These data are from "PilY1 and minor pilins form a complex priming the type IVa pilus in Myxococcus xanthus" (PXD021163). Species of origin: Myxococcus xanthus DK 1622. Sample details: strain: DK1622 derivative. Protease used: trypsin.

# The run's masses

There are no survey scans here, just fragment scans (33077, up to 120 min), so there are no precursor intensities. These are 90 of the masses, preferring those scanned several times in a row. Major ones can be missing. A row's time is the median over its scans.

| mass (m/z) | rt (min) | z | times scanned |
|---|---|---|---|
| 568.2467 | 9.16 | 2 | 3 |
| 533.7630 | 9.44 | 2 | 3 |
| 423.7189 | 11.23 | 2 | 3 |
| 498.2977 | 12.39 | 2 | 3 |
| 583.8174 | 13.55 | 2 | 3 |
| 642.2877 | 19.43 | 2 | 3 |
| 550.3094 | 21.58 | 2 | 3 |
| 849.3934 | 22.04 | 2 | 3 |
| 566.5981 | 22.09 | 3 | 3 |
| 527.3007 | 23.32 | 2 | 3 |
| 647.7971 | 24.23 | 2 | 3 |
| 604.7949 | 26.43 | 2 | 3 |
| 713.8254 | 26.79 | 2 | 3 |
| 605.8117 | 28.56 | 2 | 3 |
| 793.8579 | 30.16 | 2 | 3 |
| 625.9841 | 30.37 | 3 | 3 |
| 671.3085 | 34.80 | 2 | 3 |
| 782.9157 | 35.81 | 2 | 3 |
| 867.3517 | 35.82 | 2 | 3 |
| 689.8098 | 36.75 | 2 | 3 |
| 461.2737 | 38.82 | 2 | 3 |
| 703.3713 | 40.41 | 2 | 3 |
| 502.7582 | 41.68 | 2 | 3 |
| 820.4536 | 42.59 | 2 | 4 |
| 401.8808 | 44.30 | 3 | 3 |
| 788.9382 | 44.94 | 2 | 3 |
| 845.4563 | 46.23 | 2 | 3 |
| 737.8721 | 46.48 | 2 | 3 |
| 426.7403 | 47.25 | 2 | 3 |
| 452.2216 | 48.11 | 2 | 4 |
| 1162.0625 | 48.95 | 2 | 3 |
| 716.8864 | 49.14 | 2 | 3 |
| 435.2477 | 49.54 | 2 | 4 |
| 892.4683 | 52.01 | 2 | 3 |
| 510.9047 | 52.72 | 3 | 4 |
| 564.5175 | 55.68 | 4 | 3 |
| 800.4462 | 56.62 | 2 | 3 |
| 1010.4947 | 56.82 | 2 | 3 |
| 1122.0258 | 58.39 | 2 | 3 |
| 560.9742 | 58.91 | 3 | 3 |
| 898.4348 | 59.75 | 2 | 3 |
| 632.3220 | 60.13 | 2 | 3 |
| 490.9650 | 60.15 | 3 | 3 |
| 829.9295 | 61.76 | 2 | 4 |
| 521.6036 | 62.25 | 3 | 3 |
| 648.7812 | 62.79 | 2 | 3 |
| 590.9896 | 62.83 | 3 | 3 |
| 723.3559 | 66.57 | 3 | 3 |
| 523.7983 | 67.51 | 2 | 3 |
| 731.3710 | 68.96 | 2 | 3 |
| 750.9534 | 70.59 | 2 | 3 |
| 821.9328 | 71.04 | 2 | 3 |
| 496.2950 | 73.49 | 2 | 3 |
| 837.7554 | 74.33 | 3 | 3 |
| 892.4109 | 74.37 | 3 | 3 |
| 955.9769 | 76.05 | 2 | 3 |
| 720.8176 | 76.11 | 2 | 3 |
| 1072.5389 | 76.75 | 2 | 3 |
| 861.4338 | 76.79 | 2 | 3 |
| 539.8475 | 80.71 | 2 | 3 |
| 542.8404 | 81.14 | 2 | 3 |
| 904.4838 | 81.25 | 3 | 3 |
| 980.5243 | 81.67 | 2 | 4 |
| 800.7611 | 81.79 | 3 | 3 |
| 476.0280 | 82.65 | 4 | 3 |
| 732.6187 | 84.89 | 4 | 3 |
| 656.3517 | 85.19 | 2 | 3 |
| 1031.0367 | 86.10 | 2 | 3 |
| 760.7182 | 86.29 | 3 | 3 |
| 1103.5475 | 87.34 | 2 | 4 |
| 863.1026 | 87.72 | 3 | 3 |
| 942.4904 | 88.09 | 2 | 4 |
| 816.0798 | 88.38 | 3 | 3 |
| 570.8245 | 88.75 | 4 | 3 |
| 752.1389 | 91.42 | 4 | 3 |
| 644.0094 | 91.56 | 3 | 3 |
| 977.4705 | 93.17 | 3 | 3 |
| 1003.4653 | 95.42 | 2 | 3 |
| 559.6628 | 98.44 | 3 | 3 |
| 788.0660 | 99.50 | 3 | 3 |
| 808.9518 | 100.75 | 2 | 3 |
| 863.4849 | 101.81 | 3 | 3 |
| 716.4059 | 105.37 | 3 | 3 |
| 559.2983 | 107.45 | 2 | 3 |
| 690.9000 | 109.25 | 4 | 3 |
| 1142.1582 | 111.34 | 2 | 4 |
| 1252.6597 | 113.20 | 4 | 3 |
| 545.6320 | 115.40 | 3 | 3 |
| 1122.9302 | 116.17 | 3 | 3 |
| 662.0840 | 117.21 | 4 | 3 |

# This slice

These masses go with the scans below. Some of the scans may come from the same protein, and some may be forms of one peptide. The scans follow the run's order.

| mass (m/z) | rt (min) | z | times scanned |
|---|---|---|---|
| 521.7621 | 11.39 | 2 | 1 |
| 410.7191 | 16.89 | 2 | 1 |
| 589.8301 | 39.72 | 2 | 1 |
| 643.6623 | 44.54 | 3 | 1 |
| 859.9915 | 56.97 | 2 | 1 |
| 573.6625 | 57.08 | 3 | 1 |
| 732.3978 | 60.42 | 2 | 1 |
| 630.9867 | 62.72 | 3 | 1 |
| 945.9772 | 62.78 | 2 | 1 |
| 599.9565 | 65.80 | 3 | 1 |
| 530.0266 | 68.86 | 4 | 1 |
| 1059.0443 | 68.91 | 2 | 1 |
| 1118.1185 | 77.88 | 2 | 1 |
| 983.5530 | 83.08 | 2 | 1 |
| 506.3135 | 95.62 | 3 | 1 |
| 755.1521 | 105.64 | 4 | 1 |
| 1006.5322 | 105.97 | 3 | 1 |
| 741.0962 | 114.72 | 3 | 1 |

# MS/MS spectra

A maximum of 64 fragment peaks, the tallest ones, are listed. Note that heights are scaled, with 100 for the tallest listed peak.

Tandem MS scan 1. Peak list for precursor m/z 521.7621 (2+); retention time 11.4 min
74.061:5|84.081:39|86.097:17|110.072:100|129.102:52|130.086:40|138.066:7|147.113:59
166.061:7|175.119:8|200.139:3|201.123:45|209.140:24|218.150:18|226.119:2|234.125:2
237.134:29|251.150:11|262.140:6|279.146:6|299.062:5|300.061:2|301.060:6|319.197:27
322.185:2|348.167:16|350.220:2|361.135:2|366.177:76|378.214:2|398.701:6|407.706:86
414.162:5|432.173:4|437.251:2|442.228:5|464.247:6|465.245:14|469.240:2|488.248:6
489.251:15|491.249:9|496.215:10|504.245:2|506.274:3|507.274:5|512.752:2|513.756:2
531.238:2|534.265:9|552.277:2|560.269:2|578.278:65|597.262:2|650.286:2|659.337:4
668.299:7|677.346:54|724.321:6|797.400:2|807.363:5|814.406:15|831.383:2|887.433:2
Annotation: {"H immonium": 110.07, "y8++": 407.71, "b3": 366.18, "y6": 578.28, "y1": 147.11, "y7": 677.35, "y1-H2O": 129.10, "a2": 201.12, "y1-NH3": 130.09, "K-NH3 immonium": 84.08, "internal HV": 237.13, "y3": 319.20, "internal HV-CO": 209.14, "y2": 218.15, "L/I immonium": 86.10, "b3-H2O": 348.17, "y8": 814.41, "b4": 465.25, "internal IH": 251.15, "b5-H2O": 534.27, "y5": 491.25, "y9++": 464.25, "b7": 724.32, "y8-H2O++": 398.70, "T immonium": 74.06, "b8-H2O": 807.36, "y7-H2O": 659.34, "y2-H2O": 200.14, "internal SGDT": 361.14, "y6-H2O": 560.27, "a4": 437.25, "internal IHV": 350.22, "parent-H2O++": 512.75, "b5": 552.28}
Candidates:
#1 DIHVSGDTAK [99%]

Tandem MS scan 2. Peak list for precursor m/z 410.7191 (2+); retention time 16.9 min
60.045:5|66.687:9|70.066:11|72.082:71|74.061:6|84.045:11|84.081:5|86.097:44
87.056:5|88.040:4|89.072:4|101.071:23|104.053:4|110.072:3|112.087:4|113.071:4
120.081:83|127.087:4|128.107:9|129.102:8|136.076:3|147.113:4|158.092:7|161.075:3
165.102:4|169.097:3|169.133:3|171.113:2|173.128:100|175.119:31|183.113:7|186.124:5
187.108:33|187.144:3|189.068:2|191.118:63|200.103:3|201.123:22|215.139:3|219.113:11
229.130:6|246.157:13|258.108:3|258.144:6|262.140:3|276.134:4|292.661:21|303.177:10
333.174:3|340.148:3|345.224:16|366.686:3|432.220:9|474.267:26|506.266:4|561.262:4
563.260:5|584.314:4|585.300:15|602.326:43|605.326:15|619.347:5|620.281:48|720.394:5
Annotation: {"F immonium": 120.08, "V immonium": 72.08, "a2": 191.12, "y5": 602.33, "y1": 175.12, "y4": 474.27, "Q immonium": 101.07, "y5-H2O++": 292.66, "y3": 345.22, "y5-NH3": 585.30, "y2": 246.16, "E-H2O immonium": 84.05, "b2": 219.11, "y1-NH3": 158.09, "y2-NH3": 229.13, "internal FQ": 276.13, "y5-H2O": 584.31, "R-NH3 immonium": 112.09, "y6-NH3++": 366.69, "internal QE": 258.11, "internal VA": 171.11}
Candidates:
#1 AFQEVAR [99%]

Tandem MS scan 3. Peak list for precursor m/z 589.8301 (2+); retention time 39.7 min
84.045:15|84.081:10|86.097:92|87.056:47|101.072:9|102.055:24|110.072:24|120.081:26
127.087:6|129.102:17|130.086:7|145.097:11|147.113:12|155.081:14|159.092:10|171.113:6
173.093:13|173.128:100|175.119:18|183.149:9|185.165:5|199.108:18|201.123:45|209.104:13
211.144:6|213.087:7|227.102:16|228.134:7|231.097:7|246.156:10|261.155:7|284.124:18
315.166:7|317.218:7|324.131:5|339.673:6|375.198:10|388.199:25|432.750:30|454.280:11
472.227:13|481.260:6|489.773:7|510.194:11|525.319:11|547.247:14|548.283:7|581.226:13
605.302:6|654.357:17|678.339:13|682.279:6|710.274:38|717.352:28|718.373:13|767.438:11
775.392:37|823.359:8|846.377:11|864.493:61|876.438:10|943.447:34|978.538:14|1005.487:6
Annotation: {"a2": 173.13, "L/I immonium": 86.10, "y8": 864.49, "N immonium": 87.06, "b2": 201.12, "y8++": 432.75, "H immonium": 110.07, "E immonium": 102.06, "y1-H2O": 129.10, "E-H2O immonium": 84.05, "y9": 978.54, "y1": 147.11, "y5": 525.32, "y4": 454.28, "y7": 767.44, "K-NH3 immonium": 84.08, "internal PL-CO": 183.15, "y9++": 489.77, "y1-NH3": 130.09, "internal LN": 228.13, "y3": 317.22, "b3": 315.17, "internal PLEAH": 548.28, "internal PLEAHG": 605.30, "y9-NH3++": 481.26, "internal PL": 211.14, "internal GL": 171.11}
Candidates:
#1 SLNPLEAHGLK [99%]
Probably mixed in: HADADAEIPEGLGDEAR (3+), giving y1 175.12, b2 209.10, y2 246.16, b3 324.13, y3 375.20, b5 510.19, y5 547.25, b7 710.27, y7 717.35, b8 823.36, y9 943.45

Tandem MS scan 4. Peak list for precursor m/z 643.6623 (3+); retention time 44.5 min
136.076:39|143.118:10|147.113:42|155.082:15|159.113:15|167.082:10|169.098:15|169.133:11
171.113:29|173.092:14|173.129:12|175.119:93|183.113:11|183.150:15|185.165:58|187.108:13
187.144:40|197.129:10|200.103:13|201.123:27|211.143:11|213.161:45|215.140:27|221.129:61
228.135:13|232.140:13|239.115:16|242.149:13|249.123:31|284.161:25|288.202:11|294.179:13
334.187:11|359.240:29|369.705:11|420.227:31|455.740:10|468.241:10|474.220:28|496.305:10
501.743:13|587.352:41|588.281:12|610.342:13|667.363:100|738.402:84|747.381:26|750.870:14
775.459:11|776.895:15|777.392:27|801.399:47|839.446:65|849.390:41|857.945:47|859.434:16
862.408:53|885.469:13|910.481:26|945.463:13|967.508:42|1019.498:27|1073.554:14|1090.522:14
Annotation: {"y6": 667.36, "y1": 175.12, "y7": 738.40, "y8": 839.45, "a2": 221.13, "y10": 967.51, "b7": 849.39, "y8++": 420.23, "b2": 249.12, "y3": 359.24, "internal LG": 171.11, "b9": 1019.50, "y9": 910.48, "internal TH": 239.12, "internal AT-H2O": 155.08, "b10": 1090.52, "internal AT": 173.09, "b9-NH3++": 501.74, "y5": 610.34, "internal NL": 228.14, "internal LGA": 242.15, "b5": 588.28, "y7++": 369.71, "y6++": 334.19, "y2": 288.20, "y4": 496.31, "internal LG-CO": 143.12, "y9++": 455.74}
Candidates:
#1 TFTHTFNLGATAGNHAIR [99%]

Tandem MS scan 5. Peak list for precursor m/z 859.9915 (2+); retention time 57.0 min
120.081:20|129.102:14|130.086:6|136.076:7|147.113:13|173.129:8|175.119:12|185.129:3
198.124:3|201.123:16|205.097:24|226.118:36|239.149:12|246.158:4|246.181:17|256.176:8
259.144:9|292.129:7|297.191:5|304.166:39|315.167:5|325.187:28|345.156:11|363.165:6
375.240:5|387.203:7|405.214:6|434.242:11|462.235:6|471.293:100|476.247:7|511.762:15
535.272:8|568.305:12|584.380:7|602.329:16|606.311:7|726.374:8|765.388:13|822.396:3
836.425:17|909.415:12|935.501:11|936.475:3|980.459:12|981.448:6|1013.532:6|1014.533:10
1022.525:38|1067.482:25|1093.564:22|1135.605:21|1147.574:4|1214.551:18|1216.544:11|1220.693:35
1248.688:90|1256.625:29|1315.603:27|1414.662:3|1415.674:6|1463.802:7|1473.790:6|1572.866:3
Annotation: {"y4": 471.29, "b14": 1248.69, "b12": 1022.53, "internal PAG": 226.12, "a14": 1220.69, "internal PQV": 325.19, "b13": 1135.61, "y2": 246.18, "b12++": 511.76, "y1-H2O": 129.10, "y1": 147.11, "b2-NH3": 239.15, "b13++": 568.31, "b8": 726.37, "b2": 256.18, "y16": 1463.80, "y5": 584.38, "b11++": 476.25, "y1-NH3": 130.09, "b16": 1473.79, "b17": 1572.87}
Candidates:
#1 VRPAGGGMPAGALLPQVK [90%]
Probably mixed in: FGVVTFSASSEATDTAK (2+), giving b2 205.10, b3 304.17, y5 535.27, y6 606.31, y9 909.42, y10 980.46, y11 1067.48, y12 1214.55, y13 1315.60, y14 1414.66

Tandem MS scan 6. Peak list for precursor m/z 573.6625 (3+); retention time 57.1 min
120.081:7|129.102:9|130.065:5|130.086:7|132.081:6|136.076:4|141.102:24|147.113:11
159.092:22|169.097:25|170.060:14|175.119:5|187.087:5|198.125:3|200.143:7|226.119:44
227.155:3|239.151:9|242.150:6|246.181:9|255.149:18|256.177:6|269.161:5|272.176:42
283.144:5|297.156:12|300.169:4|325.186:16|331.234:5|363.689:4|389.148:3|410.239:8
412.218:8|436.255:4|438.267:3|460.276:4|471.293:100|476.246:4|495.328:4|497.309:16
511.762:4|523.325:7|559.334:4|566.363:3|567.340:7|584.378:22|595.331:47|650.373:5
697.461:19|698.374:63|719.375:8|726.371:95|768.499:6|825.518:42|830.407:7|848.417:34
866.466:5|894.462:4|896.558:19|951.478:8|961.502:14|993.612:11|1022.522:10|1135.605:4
The same neutral mass as scan 5, at another charge and at about the same time. Recurring here: that scan's b11++, b12, b12++, b13, y1, y2, y4 and y5.
Annotation: {"y4": 471.29, "b8": 726.37, "a8": 698.37, "b7": 595.33, "internal PQ": 226.12, "y8": 825.52, "internal PA": 169.10, "internal PA-CO": 141.10, "y5": 584.38, "y6": 697.46, "y9": 896.56, "y10++": 497.31, "internal PQV": 325.19, "internal PAGA": 297.16, "y10": 993.61, "y1": 147.11, "b12": 1022.52, "b2-NH3": 239.15, "y2": 246.18, "y1-H2O": 129.10, "internal PAGAL": 410.24, "b11": 951.48, "b9++": 412.22, "a7": 567.34, "internal PAGALL": 523.33, "y1-NH3": 130.09, "y7": 768.50, "internal GAL": 242.15, "b2": 256.18, "a10": 866.47, "b11++": 476.25, "b8++": 363.69, "b10": 894.46, "b13": 1135.61, "b12++": 511.76, "internal PQ-CO": 198.13}
Candidates:
#1 VRPAGGGMPAGALLPQVK [99%]
Probably mixed in: WIEC[Carbamidomethyl]VEALK (2+), giving b2 300.17, y3 331.23, y4 460.28, y6 719.38, y7 848.42, y8 961.50

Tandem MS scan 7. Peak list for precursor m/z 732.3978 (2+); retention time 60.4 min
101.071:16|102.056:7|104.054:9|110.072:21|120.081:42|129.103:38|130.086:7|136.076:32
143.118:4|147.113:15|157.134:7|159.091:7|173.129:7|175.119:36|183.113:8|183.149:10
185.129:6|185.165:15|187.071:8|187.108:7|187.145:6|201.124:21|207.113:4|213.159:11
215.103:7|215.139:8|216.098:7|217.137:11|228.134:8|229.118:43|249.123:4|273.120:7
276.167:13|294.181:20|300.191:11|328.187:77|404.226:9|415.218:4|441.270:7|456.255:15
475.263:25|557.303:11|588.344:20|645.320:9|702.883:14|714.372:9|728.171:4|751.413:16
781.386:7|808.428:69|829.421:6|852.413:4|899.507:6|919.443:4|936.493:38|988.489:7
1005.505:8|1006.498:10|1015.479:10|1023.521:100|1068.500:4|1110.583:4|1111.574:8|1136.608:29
Annotation: {"y9": 1023.52, "b3": 328.19, "y7": 808.43, "b2": 229.12, "y8": 936.49, "y1": 175.12, "Y immonium": 136.08, "y10": 1136.61, "y4": 475.26, "a2": 201.12, "y5": 588.34, "y6": 751.41, "Q immonium": 101.07, "internal VL-CO": 185.17, "y2": 276.17, "a3": 300.19, "internal VL": 213.16, "y9-NH3": 1006.50, "y3": 404.23, "y9-H2O": 1005.51, "b4": 441.27, "internal LA-CO": 157.13, "internal DV-CO": 187.11, "internal SQ": 216.10, "internal SQG": 273.12, "internal DV": 215.10, "internal LA": 185.13, "internal DVLS": 415.22}
Candidates:
#1 LDVLSQGYLAQTR [99%]
Probably mixed in: RIEFGPEGELTDADTVYQR (3+), giving y6 781.39, b7 829.42, b9 1015.48, y9 1068.50

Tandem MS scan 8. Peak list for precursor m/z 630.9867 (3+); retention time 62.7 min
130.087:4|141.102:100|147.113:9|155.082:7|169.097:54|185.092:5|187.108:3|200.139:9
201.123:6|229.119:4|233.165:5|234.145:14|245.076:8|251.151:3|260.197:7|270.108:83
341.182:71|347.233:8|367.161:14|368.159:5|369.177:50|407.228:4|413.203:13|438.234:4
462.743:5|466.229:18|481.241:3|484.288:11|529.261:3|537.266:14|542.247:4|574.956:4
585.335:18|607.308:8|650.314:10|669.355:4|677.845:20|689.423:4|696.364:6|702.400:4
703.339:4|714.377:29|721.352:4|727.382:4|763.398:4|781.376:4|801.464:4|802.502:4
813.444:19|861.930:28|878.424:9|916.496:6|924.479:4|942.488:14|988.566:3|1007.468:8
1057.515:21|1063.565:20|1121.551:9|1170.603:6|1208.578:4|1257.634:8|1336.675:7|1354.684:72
Annotation: {"a2": 141.10, "internal PGD": 270.11, "y12": 1354.68, "b2": 169.10, "internal PGDV": 369.18, "y6": 714.38, "y16++": 861.93, "y9": 1057.52, "y12++": 677.85, "y7": 813.44, "y5": 585.34, "internal PPGDV": 466.23, "internal PPGD": 367.16, "b6": 537.27, "y8": 942.49, "y2": 234.15, "internal PSLD": 413.20, "y4": 484.29, "y1": 147.11, "y3": 347.23, "y11": 1257.63, "y17+++": 607.31, "internal DE": 245.08, "internal PG": 155.08, "y12-H2O": 1336.68, "internal SL": 201.12, "y10": 1170.60, "y6-H2O": 696.36, "y8-H2O++": 462.74, "internal ETH": 368.16, "internal PS": 185.09, "y13++": 727.38, "y1-NH3": 130.09, "b8": 721.35, "y8-H2O": 924.48, "y16+++": 574.96, "internal LD": 229.12, "y7++": 407.23, "b8-H2O": 703.34, "internal PSLDE": 542.25, "internal ETHL": 481.24, "y9++": 529.26, "internal HL": 251.15}
Candidates:
#1 APPGDVPSLDEVETHLSK [99%]

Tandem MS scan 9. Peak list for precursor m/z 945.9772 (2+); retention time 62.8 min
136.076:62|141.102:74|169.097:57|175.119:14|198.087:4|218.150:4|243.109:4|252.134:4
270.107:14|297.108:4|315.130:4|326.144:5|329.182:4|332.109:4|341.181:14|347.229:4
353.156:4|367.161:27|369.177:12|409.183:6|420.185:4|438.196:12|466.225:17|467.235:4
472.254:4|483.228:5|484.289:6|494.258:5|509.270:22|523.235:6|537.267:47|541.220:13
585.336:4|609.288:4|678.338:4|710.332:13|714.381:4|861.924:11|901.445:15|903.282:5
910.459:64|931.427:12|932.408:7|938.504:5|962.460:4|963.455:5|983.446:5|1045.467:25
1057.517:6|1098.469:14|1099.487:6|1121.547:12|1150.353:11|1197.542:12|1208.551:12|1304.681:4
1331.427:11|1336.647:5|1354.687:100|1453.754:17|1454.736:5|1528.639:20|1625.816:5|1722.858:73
The same neutral mass as scan 8, at another charge and at about the same time. Shared peaks include that scan's b6, y3, y4, y5, y6, y9, y12 and y16++.
Annotation: {"y12": 1354.69, "a2": 141.10, "y16": 1722.86, "y17++": 910.46, "b2": 169.10, "b6": 537.27, "internal PPGD": 367.16, "a6": 509.27, "y13": 1453.75, "y17-H2O++": 901.45, "internal PGD": 270.11, "b5": 438.20, "internal PGDV": 369.18, "y16++": 861.92, "y9": 1057.52, "y4": 484.29, "y15": 1625.82, "y6": 714.38, "internal PPG": 252.13, "y5": 585.34, "y3": 347.23, "b5-H2O": 420.19}
Candidates:
#1 APPGDVPSLDEVETHLSK [99%]

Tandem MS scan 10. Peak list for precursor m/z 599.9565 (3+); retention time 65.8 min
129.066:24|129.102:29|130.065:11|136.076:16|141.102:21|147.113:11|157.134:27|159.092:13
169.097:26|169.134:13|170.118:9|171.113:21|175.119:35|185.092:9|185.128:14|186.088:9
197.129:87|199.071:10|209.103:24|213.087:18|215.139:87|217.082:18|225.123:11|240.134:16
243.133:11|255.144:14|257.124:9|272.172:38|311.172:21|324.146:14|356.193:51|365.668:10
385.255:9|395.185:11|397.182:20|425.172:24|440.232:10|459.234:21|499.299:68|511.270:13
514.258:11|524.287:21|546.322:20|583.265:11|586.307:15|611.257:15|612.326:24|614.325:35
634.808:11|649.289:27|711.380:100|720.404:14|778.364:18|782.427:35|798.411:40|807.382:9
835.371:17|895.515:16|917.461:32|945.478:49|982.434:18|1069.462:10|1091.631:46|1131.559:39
Annotation: {"y6": 711.38, "a2": 215.14, "y4": 499.30, "y6++": 356.19, "y8": 945.48, "y7": 798.41, "y9": 1131.56, "y2": 272.17, "y5": 614.33, "y1": 175.12, "b6-H2O": 649.29, "internal AH": 209.10, "b8-H2O": 982.43, "y13++": 778.36, "internal PD": 213.09, "internal SE": 217.08, "b7-H2O": 835.37, "y2-NH3": 255.14, "internal HW": 324.15, "W immonium": 159.09, "b2-H2O": 225.12, "internal AHW": 395.19, "y10++": 634.81, "b2": 243.13, "internal SE-H2O": 199.07, "y3": 385.26, "internal SP": 185.09}
Candidates:
#1 EISEAHWFSPDNLPR [99%]
Probably mixed in: ALPAAANVPVIAVTAHAGR (3+), giving b2 185.13, y5 511.27, y6 612.33, y8 782.43, y9 895.52, y11 1091.63

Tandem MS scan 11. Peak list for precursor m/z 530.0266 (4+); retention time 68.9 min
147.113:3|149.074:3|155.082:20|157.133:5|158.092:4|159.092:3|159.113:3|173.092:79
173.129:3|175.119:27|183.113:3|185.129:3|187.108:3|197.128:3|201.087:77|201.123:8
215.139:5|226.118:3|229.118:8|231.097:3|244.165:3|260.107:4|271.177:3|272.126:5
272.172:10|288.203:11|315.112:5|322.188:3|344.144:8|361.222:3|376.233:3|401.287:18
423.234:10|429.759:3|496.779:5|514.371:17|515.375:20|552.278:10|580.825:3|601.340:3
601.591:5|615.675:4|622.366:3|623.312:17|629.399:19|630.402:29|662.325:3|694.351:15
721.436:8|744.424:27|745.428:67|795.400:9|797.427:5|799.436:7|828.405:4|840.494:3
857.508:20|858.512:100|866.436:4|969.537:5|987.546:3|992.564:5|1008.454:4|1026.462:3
Annotation: {"y1": 175.12, "y5": 623.31, "y6": 694.35, "y3": 423.23, "y4": 552.28, "y7": 795.40, "b7": 721.44, "b10++": 496.78, "y8": 866.44, "y1-NH3": 158.09, "y9-H2O": 1008.45, "y9": 1026.46, "y2": 322.19, "b6": 622.37, "b7++": 361.22}
Candidates:
#1 KHGVLSVVDGVC[Carbamidomethyl]ATAAETFR [99%]
Probably mixed in: AELDDILLR (2+), giving b2 201.09, y2 288.20, y3 401.29, y4 514.37, y5 629.40, y6 744.42, y7 857.51

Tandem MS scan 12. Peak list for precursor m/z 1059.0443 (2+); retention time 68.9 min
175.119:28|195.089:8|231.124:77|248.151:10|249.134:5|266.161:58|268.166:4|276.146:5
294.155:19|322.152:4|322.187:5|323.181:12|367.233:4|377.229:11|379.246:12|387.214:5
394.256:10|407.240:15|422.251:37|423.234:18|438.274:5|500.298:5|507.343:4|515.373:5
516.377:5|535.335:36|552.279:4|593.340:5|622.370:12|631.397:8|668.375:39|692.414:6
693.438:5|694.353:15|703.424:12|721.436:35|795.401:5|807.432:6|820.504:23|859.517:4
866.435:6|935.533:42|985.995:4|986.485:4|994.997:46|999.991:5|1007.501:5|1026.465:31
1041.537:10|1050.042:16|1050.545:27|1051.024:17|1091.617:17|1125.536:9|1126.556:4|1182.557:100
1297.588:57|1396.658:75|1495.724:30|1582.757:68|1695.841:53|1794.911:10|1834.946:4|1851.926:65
Same neutral mass as scan 11, in a different charge state and at about the same time. Shared peaks include that scan's y1, y2, y3, y4, y6, y7, y8 and y9.
Annotation: {"y11": 1182.56, "y13": 1396.66, "y15": 1582.76, "y18": 1851.93, "b2": 266.16, "y12": 1297.59, "y16": 1695.84, "y19++": 995.00, "b9": 935.53, "b4": 422.25, "b5": 535.34, "b7": 721.44, "y9": 1026.47, "y14": 1495.72, "y1": 175.12, "parent-H2O++ isotope": 1050.55, "b8": 820.50, "internal HGV": 294.16, "y3": 423.23, "b11": 1091.62, "parent-H2O++": 1050.04, "internal HGVL": 407.24, "y6": 694.35, "b7-H2O": 703.42, "b6": 622.37, "b3": 323.18, "b2-H2O": 248.15, "a4": 394.26, "y17": 1794.91, "y10": 1125.54, "internal HG": 195.09, "y8": 866.44, "b2-NH3": 249.13, "y7": 795.40, "a7": 693.44, "y2": 322.19, "y4": 552.28, "y19-H2O++": 986.00, "a5": 507.34, "y19-NH3++": 986.49}
Candidates:
#1 KHGVLSVVDGVC[Carbamidomethyl]ATAAETFR [99%]

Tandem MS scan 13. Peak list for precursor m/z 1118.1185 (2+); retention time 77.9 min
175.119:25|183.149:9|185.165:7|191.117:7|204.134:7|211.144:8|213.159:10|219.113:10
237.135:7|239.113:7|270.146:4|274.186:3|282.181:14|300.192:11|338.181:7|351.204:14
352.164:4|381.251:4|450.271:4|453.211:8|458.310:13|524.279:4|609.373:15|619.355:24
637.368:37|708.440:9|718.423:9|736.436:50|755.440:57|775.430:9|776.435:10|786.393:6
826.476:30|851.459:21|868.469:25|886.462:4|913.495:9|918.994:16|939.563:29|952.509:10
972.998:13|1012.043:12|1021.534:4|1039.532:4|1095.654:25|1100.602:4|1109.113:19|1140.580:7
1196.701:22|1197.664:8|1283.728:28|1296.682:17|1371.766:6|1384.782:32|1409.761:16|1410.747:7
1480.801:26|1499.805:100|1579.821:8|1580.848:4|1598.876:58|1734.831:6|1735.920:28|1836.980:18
Annotation: {"y15": 1499.81, "y16": 1598.88, "y7": 755.44, "b7": 736.44, "b6": 637.37, "y14": 1384.78, "y8": 826.48, "y9": 939.56, "y13": 1283.73, "y17": 1735.92, "b15": 1480.80, "y17++": 868.47, "y1": 175.12, "y11": 1095.65, "b6-H2O": 619.36, "y12": 1196.70, "b8": 851.46, "parent-H2O++": 1109.11, "y18": 1836.98, "b13": 1296.68, "y18++": 918.99, "b14": 1409.76, "a6": 609.37, "b3-H2O": 282.18, "y4": 458.31, "y20++": 1012.04, "b3": 300.19, "b9": 952.51, "b2": 213.16, "a7": 708.44, "b7-H2O": 718.42, "internal THVD": 453.21, "internal VTH": 338.18, "internal HV": 237.14, "b11": 1140.58, "internal TH": 239.11, "a2": 185.17, "b10-H2O": 1021.53, "b10": 1039.53, "internal HVD": 352.16, "y16-H2O": 1580.85, "b4-H2O": 381.25, "y2": 274.19}
Candidates:
#1 VLSVTHVDTSTGVLAPAEALVR [99%]

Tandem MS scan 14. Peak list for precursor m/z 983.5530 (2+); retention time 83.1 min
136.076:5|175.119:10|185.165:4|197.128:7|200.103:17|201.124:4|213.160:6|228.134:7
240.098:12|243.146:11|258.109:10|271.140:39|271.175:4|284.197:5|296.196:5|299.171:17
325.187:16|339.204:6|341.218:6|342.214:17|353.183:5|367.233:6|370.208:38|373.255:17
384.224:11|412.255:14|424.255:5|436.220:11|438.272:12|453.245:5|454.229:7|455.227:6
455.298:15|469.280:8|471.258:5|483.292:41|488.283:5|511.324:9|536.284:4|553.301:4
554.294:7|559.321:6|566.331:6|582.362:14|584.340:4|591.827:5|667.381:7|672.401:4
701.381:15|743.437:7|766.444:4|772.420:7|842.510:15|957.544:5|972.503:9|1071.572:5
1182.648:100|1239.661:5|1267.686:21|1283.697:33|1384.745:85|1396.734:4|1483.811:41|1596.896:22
Annotation: {"y11": 1182.65, "y13": 1384.75, "b6": 483.29, "y14": 1483.81, "b4": 271.14, "b5": 370.21, "y12": 1283.70, "y15": 1596.90, "a5": 342.21, "internal AGAV": 299.17, "y3": 373.26, "b3": 200.10, "y8": 842.51, "a6": 455.30, "b7": 582.36, "a4": 243.15, "y1": 175.12, "internal GAV": 228.13, "y7": 743.44, "internal GAVL": 341.22, "internal VL": 213.16, "y5": 559.32, "y9": 957.54, "internal AVL": 284.20, "y4-NH3": 471.26, "y11++": 591.83, "y4": 488.28, "b9-H2O": 766.44, "y6": 672.40, "internal VL-CO": 185.17, "internal VT": 201.12}
Candidates:
#1 AAGAVLVTTPQDVALADVVR [99%]

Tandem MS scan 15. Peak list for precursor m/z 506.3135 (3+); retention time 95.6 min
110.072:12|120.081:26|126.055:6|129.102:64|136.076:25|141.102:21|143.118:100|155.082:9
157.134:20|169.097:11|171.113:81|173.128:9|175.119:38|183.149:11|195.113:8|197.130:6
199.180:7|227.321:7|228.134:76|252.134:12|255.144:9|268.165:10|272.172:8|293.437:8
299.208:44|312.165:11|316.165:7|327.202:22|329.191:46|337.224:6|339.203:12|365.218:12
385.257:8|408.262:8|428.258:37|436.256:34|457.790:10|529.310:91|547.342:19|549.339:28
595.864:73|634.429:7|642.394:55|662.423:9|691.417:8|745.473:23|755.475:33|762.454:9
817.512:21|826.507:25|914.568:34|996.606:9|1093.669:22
Annotation: {"a2": 143.12, "y5": 529.31, "b2": 171.11, "b3": 228.13, "y12++": 595.86, "y6": 642.39, "y3": 329.19, "a4": 299.21, "y1": 175.12, "y4": 428.26, "internal PPGLA": 436.26, "y7": 755.48, "internal PPGLAL": 549.34, "y8": 826.51, "y11": 1093.67, "b4": 327.20, "y11++": 547.34, "internal PPG": 252.13, "internal PGLA": 339.20, "internal PPGL": 365.22, "y3-NH3": 312.17, "internal PGL": 268.17, "b9": 762.45, "y2-NH3": 255.14, "internal PG": 155.08, "y10": 996.61, "b8": 691.42, "y2": 272.17, "internal PP": 195.11, "internal VP": 197.13}
Candidates:
#1 AVGVPPGLALLTVGPR [99%]

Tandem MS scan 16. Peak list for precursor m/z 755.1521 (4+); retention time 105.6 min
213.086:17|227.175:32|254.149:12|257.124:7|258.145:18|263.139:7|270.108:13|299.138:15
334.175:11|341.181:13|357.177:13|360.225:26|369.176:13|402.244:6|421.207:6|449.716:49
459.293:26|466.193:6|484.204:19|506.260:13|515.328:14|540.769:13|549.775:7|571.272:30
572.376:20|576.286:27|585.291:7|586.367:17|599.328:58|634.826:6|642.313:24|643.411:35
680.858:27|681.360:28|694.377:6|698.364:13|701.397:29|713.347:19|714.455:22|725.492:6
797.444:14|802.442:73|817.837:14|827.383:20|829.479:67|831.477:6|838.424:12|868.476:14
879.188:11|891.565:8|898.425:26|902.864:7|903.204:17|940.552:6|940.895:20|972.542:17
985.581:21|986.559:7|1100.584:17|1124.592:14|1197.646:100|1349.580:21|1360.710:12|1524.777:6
Annotation: {"y13": 1197.65, "y9": 829.48, "y13++": 599.33, "y7": 643.41, "b2": 227.18, "internal PTSDAV": 571.27, "y14++ isotope": 681.36, "y14++": 680.86, "y5": 459.29, "y4": 360.23, "y8": 714.46, "y6": 572.38, "internal PDGVD": 484.20, "internal SAV": 258.15, "y12": 1100.58, "internal PD": 213.09, "b12": 1124.59, "b9": 868.48, "b8": 797.44, "internal PDG": 270.11, "internal DAVA": 357.18, "internal PDGV": 369.18, "b7": 698.36, "y14": 1360.71, "internal AVY": 334.18, "internal AAN": 257.12, "internal VY": 263.14, "internal SAVY": 421.21}
Candidates:
#1 LLPTSDAVAANALSAVYYPDGVDAALVGGVK [99%]
Probably mixed in: STWNFHLGGEYGITDALQVR (3+), giving y3 402.24, y4 515.33, y5 586.37, y6 701.40, y7 802.44, y9 972.54

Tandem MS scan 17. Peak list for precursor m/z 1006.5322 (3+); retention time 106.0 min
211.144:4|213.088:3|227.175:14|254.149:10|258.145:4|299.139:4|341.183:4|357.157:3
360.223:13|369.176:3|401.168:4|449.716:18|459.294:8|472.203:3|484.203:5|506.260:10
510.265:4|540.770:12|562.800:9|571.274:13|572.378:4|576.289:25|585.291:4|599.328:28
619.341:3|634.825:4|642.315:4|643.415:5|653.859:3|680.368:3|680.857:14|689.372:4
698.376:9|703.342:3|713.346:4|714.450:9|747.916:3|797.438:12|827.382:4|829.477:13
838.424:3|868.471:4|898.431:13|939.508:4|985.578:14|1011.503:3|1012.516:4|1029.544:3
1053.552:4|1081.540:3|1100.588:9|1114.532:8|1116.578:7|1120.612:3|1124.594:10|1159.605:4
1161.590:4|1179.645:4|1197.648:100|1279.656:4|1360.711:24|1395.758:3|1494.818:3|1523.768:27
The same neutral mass as scan 16, in a different charge state and at about the same time. The peaks in common include that scan's y7, y8, y9, y12, y13, y13++, y14 and y14++.
Annotation: {"y13": 1197.65, "y13++": 599.33, "y15": 1523.77, "y14": 1360.71, "y11": 985.58, "y14++": 680.86, "b2": 227.18, "y4": 360.22, "internal PTSDAV": 571.27, "y9": 829.48, "b8": 797.44, "b12": 1124.59, "y12": 1100.59, "b7": 698.38, "y8": 714.45, "y5": 459.29, "y7": 643.42, "internal PDGVD": 484.20, "b11": 1053.55, "internal SAV": 258.15, "y6": 572.38, "internal LP": 211.14, "internal PTSD": 401.17, "b10": 939.51, "y13-H2O": 1179.65, "b9": 868.47, "internal PTSDA": 472.20, "internal PD": 213.09, "b15": 1395.76, "b16": 1494.82, "b7-H2O": 680.37, "internal PDGV": 369.18}
Candidates:
#1 LLPTSDAVAANALSAVYYPDGVDAALVGGVK [99%]

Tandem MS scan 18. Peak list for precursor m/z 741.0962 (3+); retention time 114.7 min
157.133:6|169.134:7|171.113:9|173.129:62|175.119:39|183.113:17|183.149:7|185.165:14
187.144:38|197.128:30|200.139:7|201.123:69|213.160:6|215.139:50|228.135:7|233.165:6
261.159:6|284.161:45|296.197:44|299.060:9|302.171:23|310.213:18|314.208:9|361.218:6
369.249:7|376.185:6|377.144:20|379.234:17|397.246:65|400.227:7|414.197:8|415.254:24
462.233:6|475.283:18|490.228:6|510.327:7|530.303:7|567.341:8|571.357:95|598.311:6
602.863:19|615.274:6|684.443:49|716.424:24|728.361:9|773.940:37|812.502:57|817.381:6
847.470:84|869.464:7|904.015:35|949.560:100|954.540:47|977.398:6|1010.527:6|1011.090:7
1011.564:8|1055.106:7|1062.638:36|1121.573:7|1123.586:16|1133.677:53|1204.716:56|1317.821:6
Annotation: {"y8": 949.56, "y5": 571.36, "y15++": 847.47, "b2": 201.12, "b4-H2O": 397.25, "a2": 173.13, "y7": 812.50, "y11": 1204.72, "y10": 1133.68, "internal LT": 215.14, "y6": 684.44, "y17++": 954.54, "internal SLT-H2O": 284.16, "b3-H2O": 296.20, "y1": 175.12, "internal LT-CO": 187.14, "y14++": 773.94, "y9": 1062.64, "y16++": 904.02, "internal LT-H2O": 197.13, "y13++": 716.42, "b4": 415.25, "internal SLT": 302.17, "internal FDN": 377.14, "y11++": 602.86, "y8++": 475.28, "b2-H2O": 183.11, "b3": 314.21, "y10++": 567.34, "internal DNLA": 414.20, "internal NL": 228.14, "internal NL-CO": 200.14, "internal LAAL": 369.25, "b5-H2O": 510.33, "y18++": 1011.09, "internal LFDN": 490.23, "y3": 361.22, "internal LF": 261.16, "internal LF-CO": 233.17, "internal LFD": 376.19}
Candidates:
#1 LSLTLFDNLAALHQLPLSVR [99%]

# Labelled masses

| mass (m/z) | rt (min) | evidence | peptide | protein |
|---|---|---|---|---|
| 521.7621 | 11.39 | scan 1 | DIHVSGDTAK | Iron-sulfur cluster carrier protein (Q1D5T8) |
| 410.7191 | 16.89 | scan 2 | AFQEVAR | Iron-sulfur cluster carrier protein (Q1D5T8) |
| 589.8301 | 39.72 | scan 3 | SLNPLEAHGLK | Iron-sulfur cluster carrier protein (Q1D5T8) |
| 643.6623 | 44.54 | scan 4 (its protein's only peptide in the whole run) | TFTHTFNLGATAGNHAIR | Uncharacterized protein (Q1D8D6) (rests on one peptide) |
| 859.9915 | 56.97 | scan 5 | VRPAGGGMPAGALLPQVK | Iron-sulfur cluster carrier protein (Q1D5T8) |
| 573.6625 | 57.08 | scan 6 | VRPAGGGMPAGALLPQVK | Iron-sulfur cluster carrier protein (Q1D5T8) |
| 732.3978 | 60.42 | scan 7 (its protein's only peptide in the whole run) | LDVLSQGYLAQTR | OmpA domain protein (Q1D7K7) (rests on one peptide) |
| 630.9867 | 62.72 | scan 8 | APPGDVPSLDEVETHLSK | Aminotransferase, class V (Q1DFN6) |
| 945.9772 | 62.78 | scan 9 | APPGDVPSLDEVETHLSK | Aminotransferase, class V (Q1DFN6) |
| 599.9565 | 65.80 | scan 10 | EISEAHWFSPDNLPR | nudC |
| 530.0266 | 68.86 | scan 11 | KHGVLSVVDGVC[Carbamidomethyl]ATAAETFR | Aminotransferase, class V (Q1DFN6) |
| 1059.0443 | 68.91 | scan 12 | KHGVLSVVDGVC[Carbamidomethyl]ATAAETFR | Aminotransferase, class V (Q1DFN6) |
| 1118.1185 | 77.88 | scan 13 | VLSVTHVDTSTGVLAPAEALVR | Aminotransferase, class V (Q1DFN6) |
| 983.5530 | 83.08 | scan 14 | AAGAVLVTTPQDVALADVVR | Iron-sulfur cluster carrier protein (Q1D5T8) |
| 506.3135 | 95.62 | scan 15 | AVGVPPGLALLTVGPR | Aminotransferase, class V (Q1DFN6) |
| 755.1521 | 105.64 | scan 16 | LLPTSDAVAANALSAVYYPDGVDAALVGGVK | Aminotransferase, class V (Q1DFN6) |
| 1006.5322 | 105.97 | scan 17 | LLPTSDAVAANALSAVYYPDGVDAALVGGVK | Aminotransferase, class V (Q1DFN6) |
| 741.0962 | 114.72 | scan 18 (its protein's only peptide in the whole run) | LSLTLFDNLAALHQLPLSVR | Phosphatase, Ppx/GppA family (Q1CYS6) (rests on one peptide) |

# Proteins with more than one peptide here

- Scans 1, 2, 3, 5, 6 and 14: 5 peptides of Iron-sulfur cluster carrier protein (MXAN_3803, Q1D5T8). These scans cover residues 32-41, 82-99, 161-171, 232-251 and 333-339 of its 361 residues.
- Scans 8, 9, 11, 12, 13, 15, 16 and 17: 5 peptides of Aminotransferase, class V (MXAN_0256, Q1DFN6). These scans cover residues 108-125, 130-151, 155-174, 190-205 and 290-320 of its 386 residues.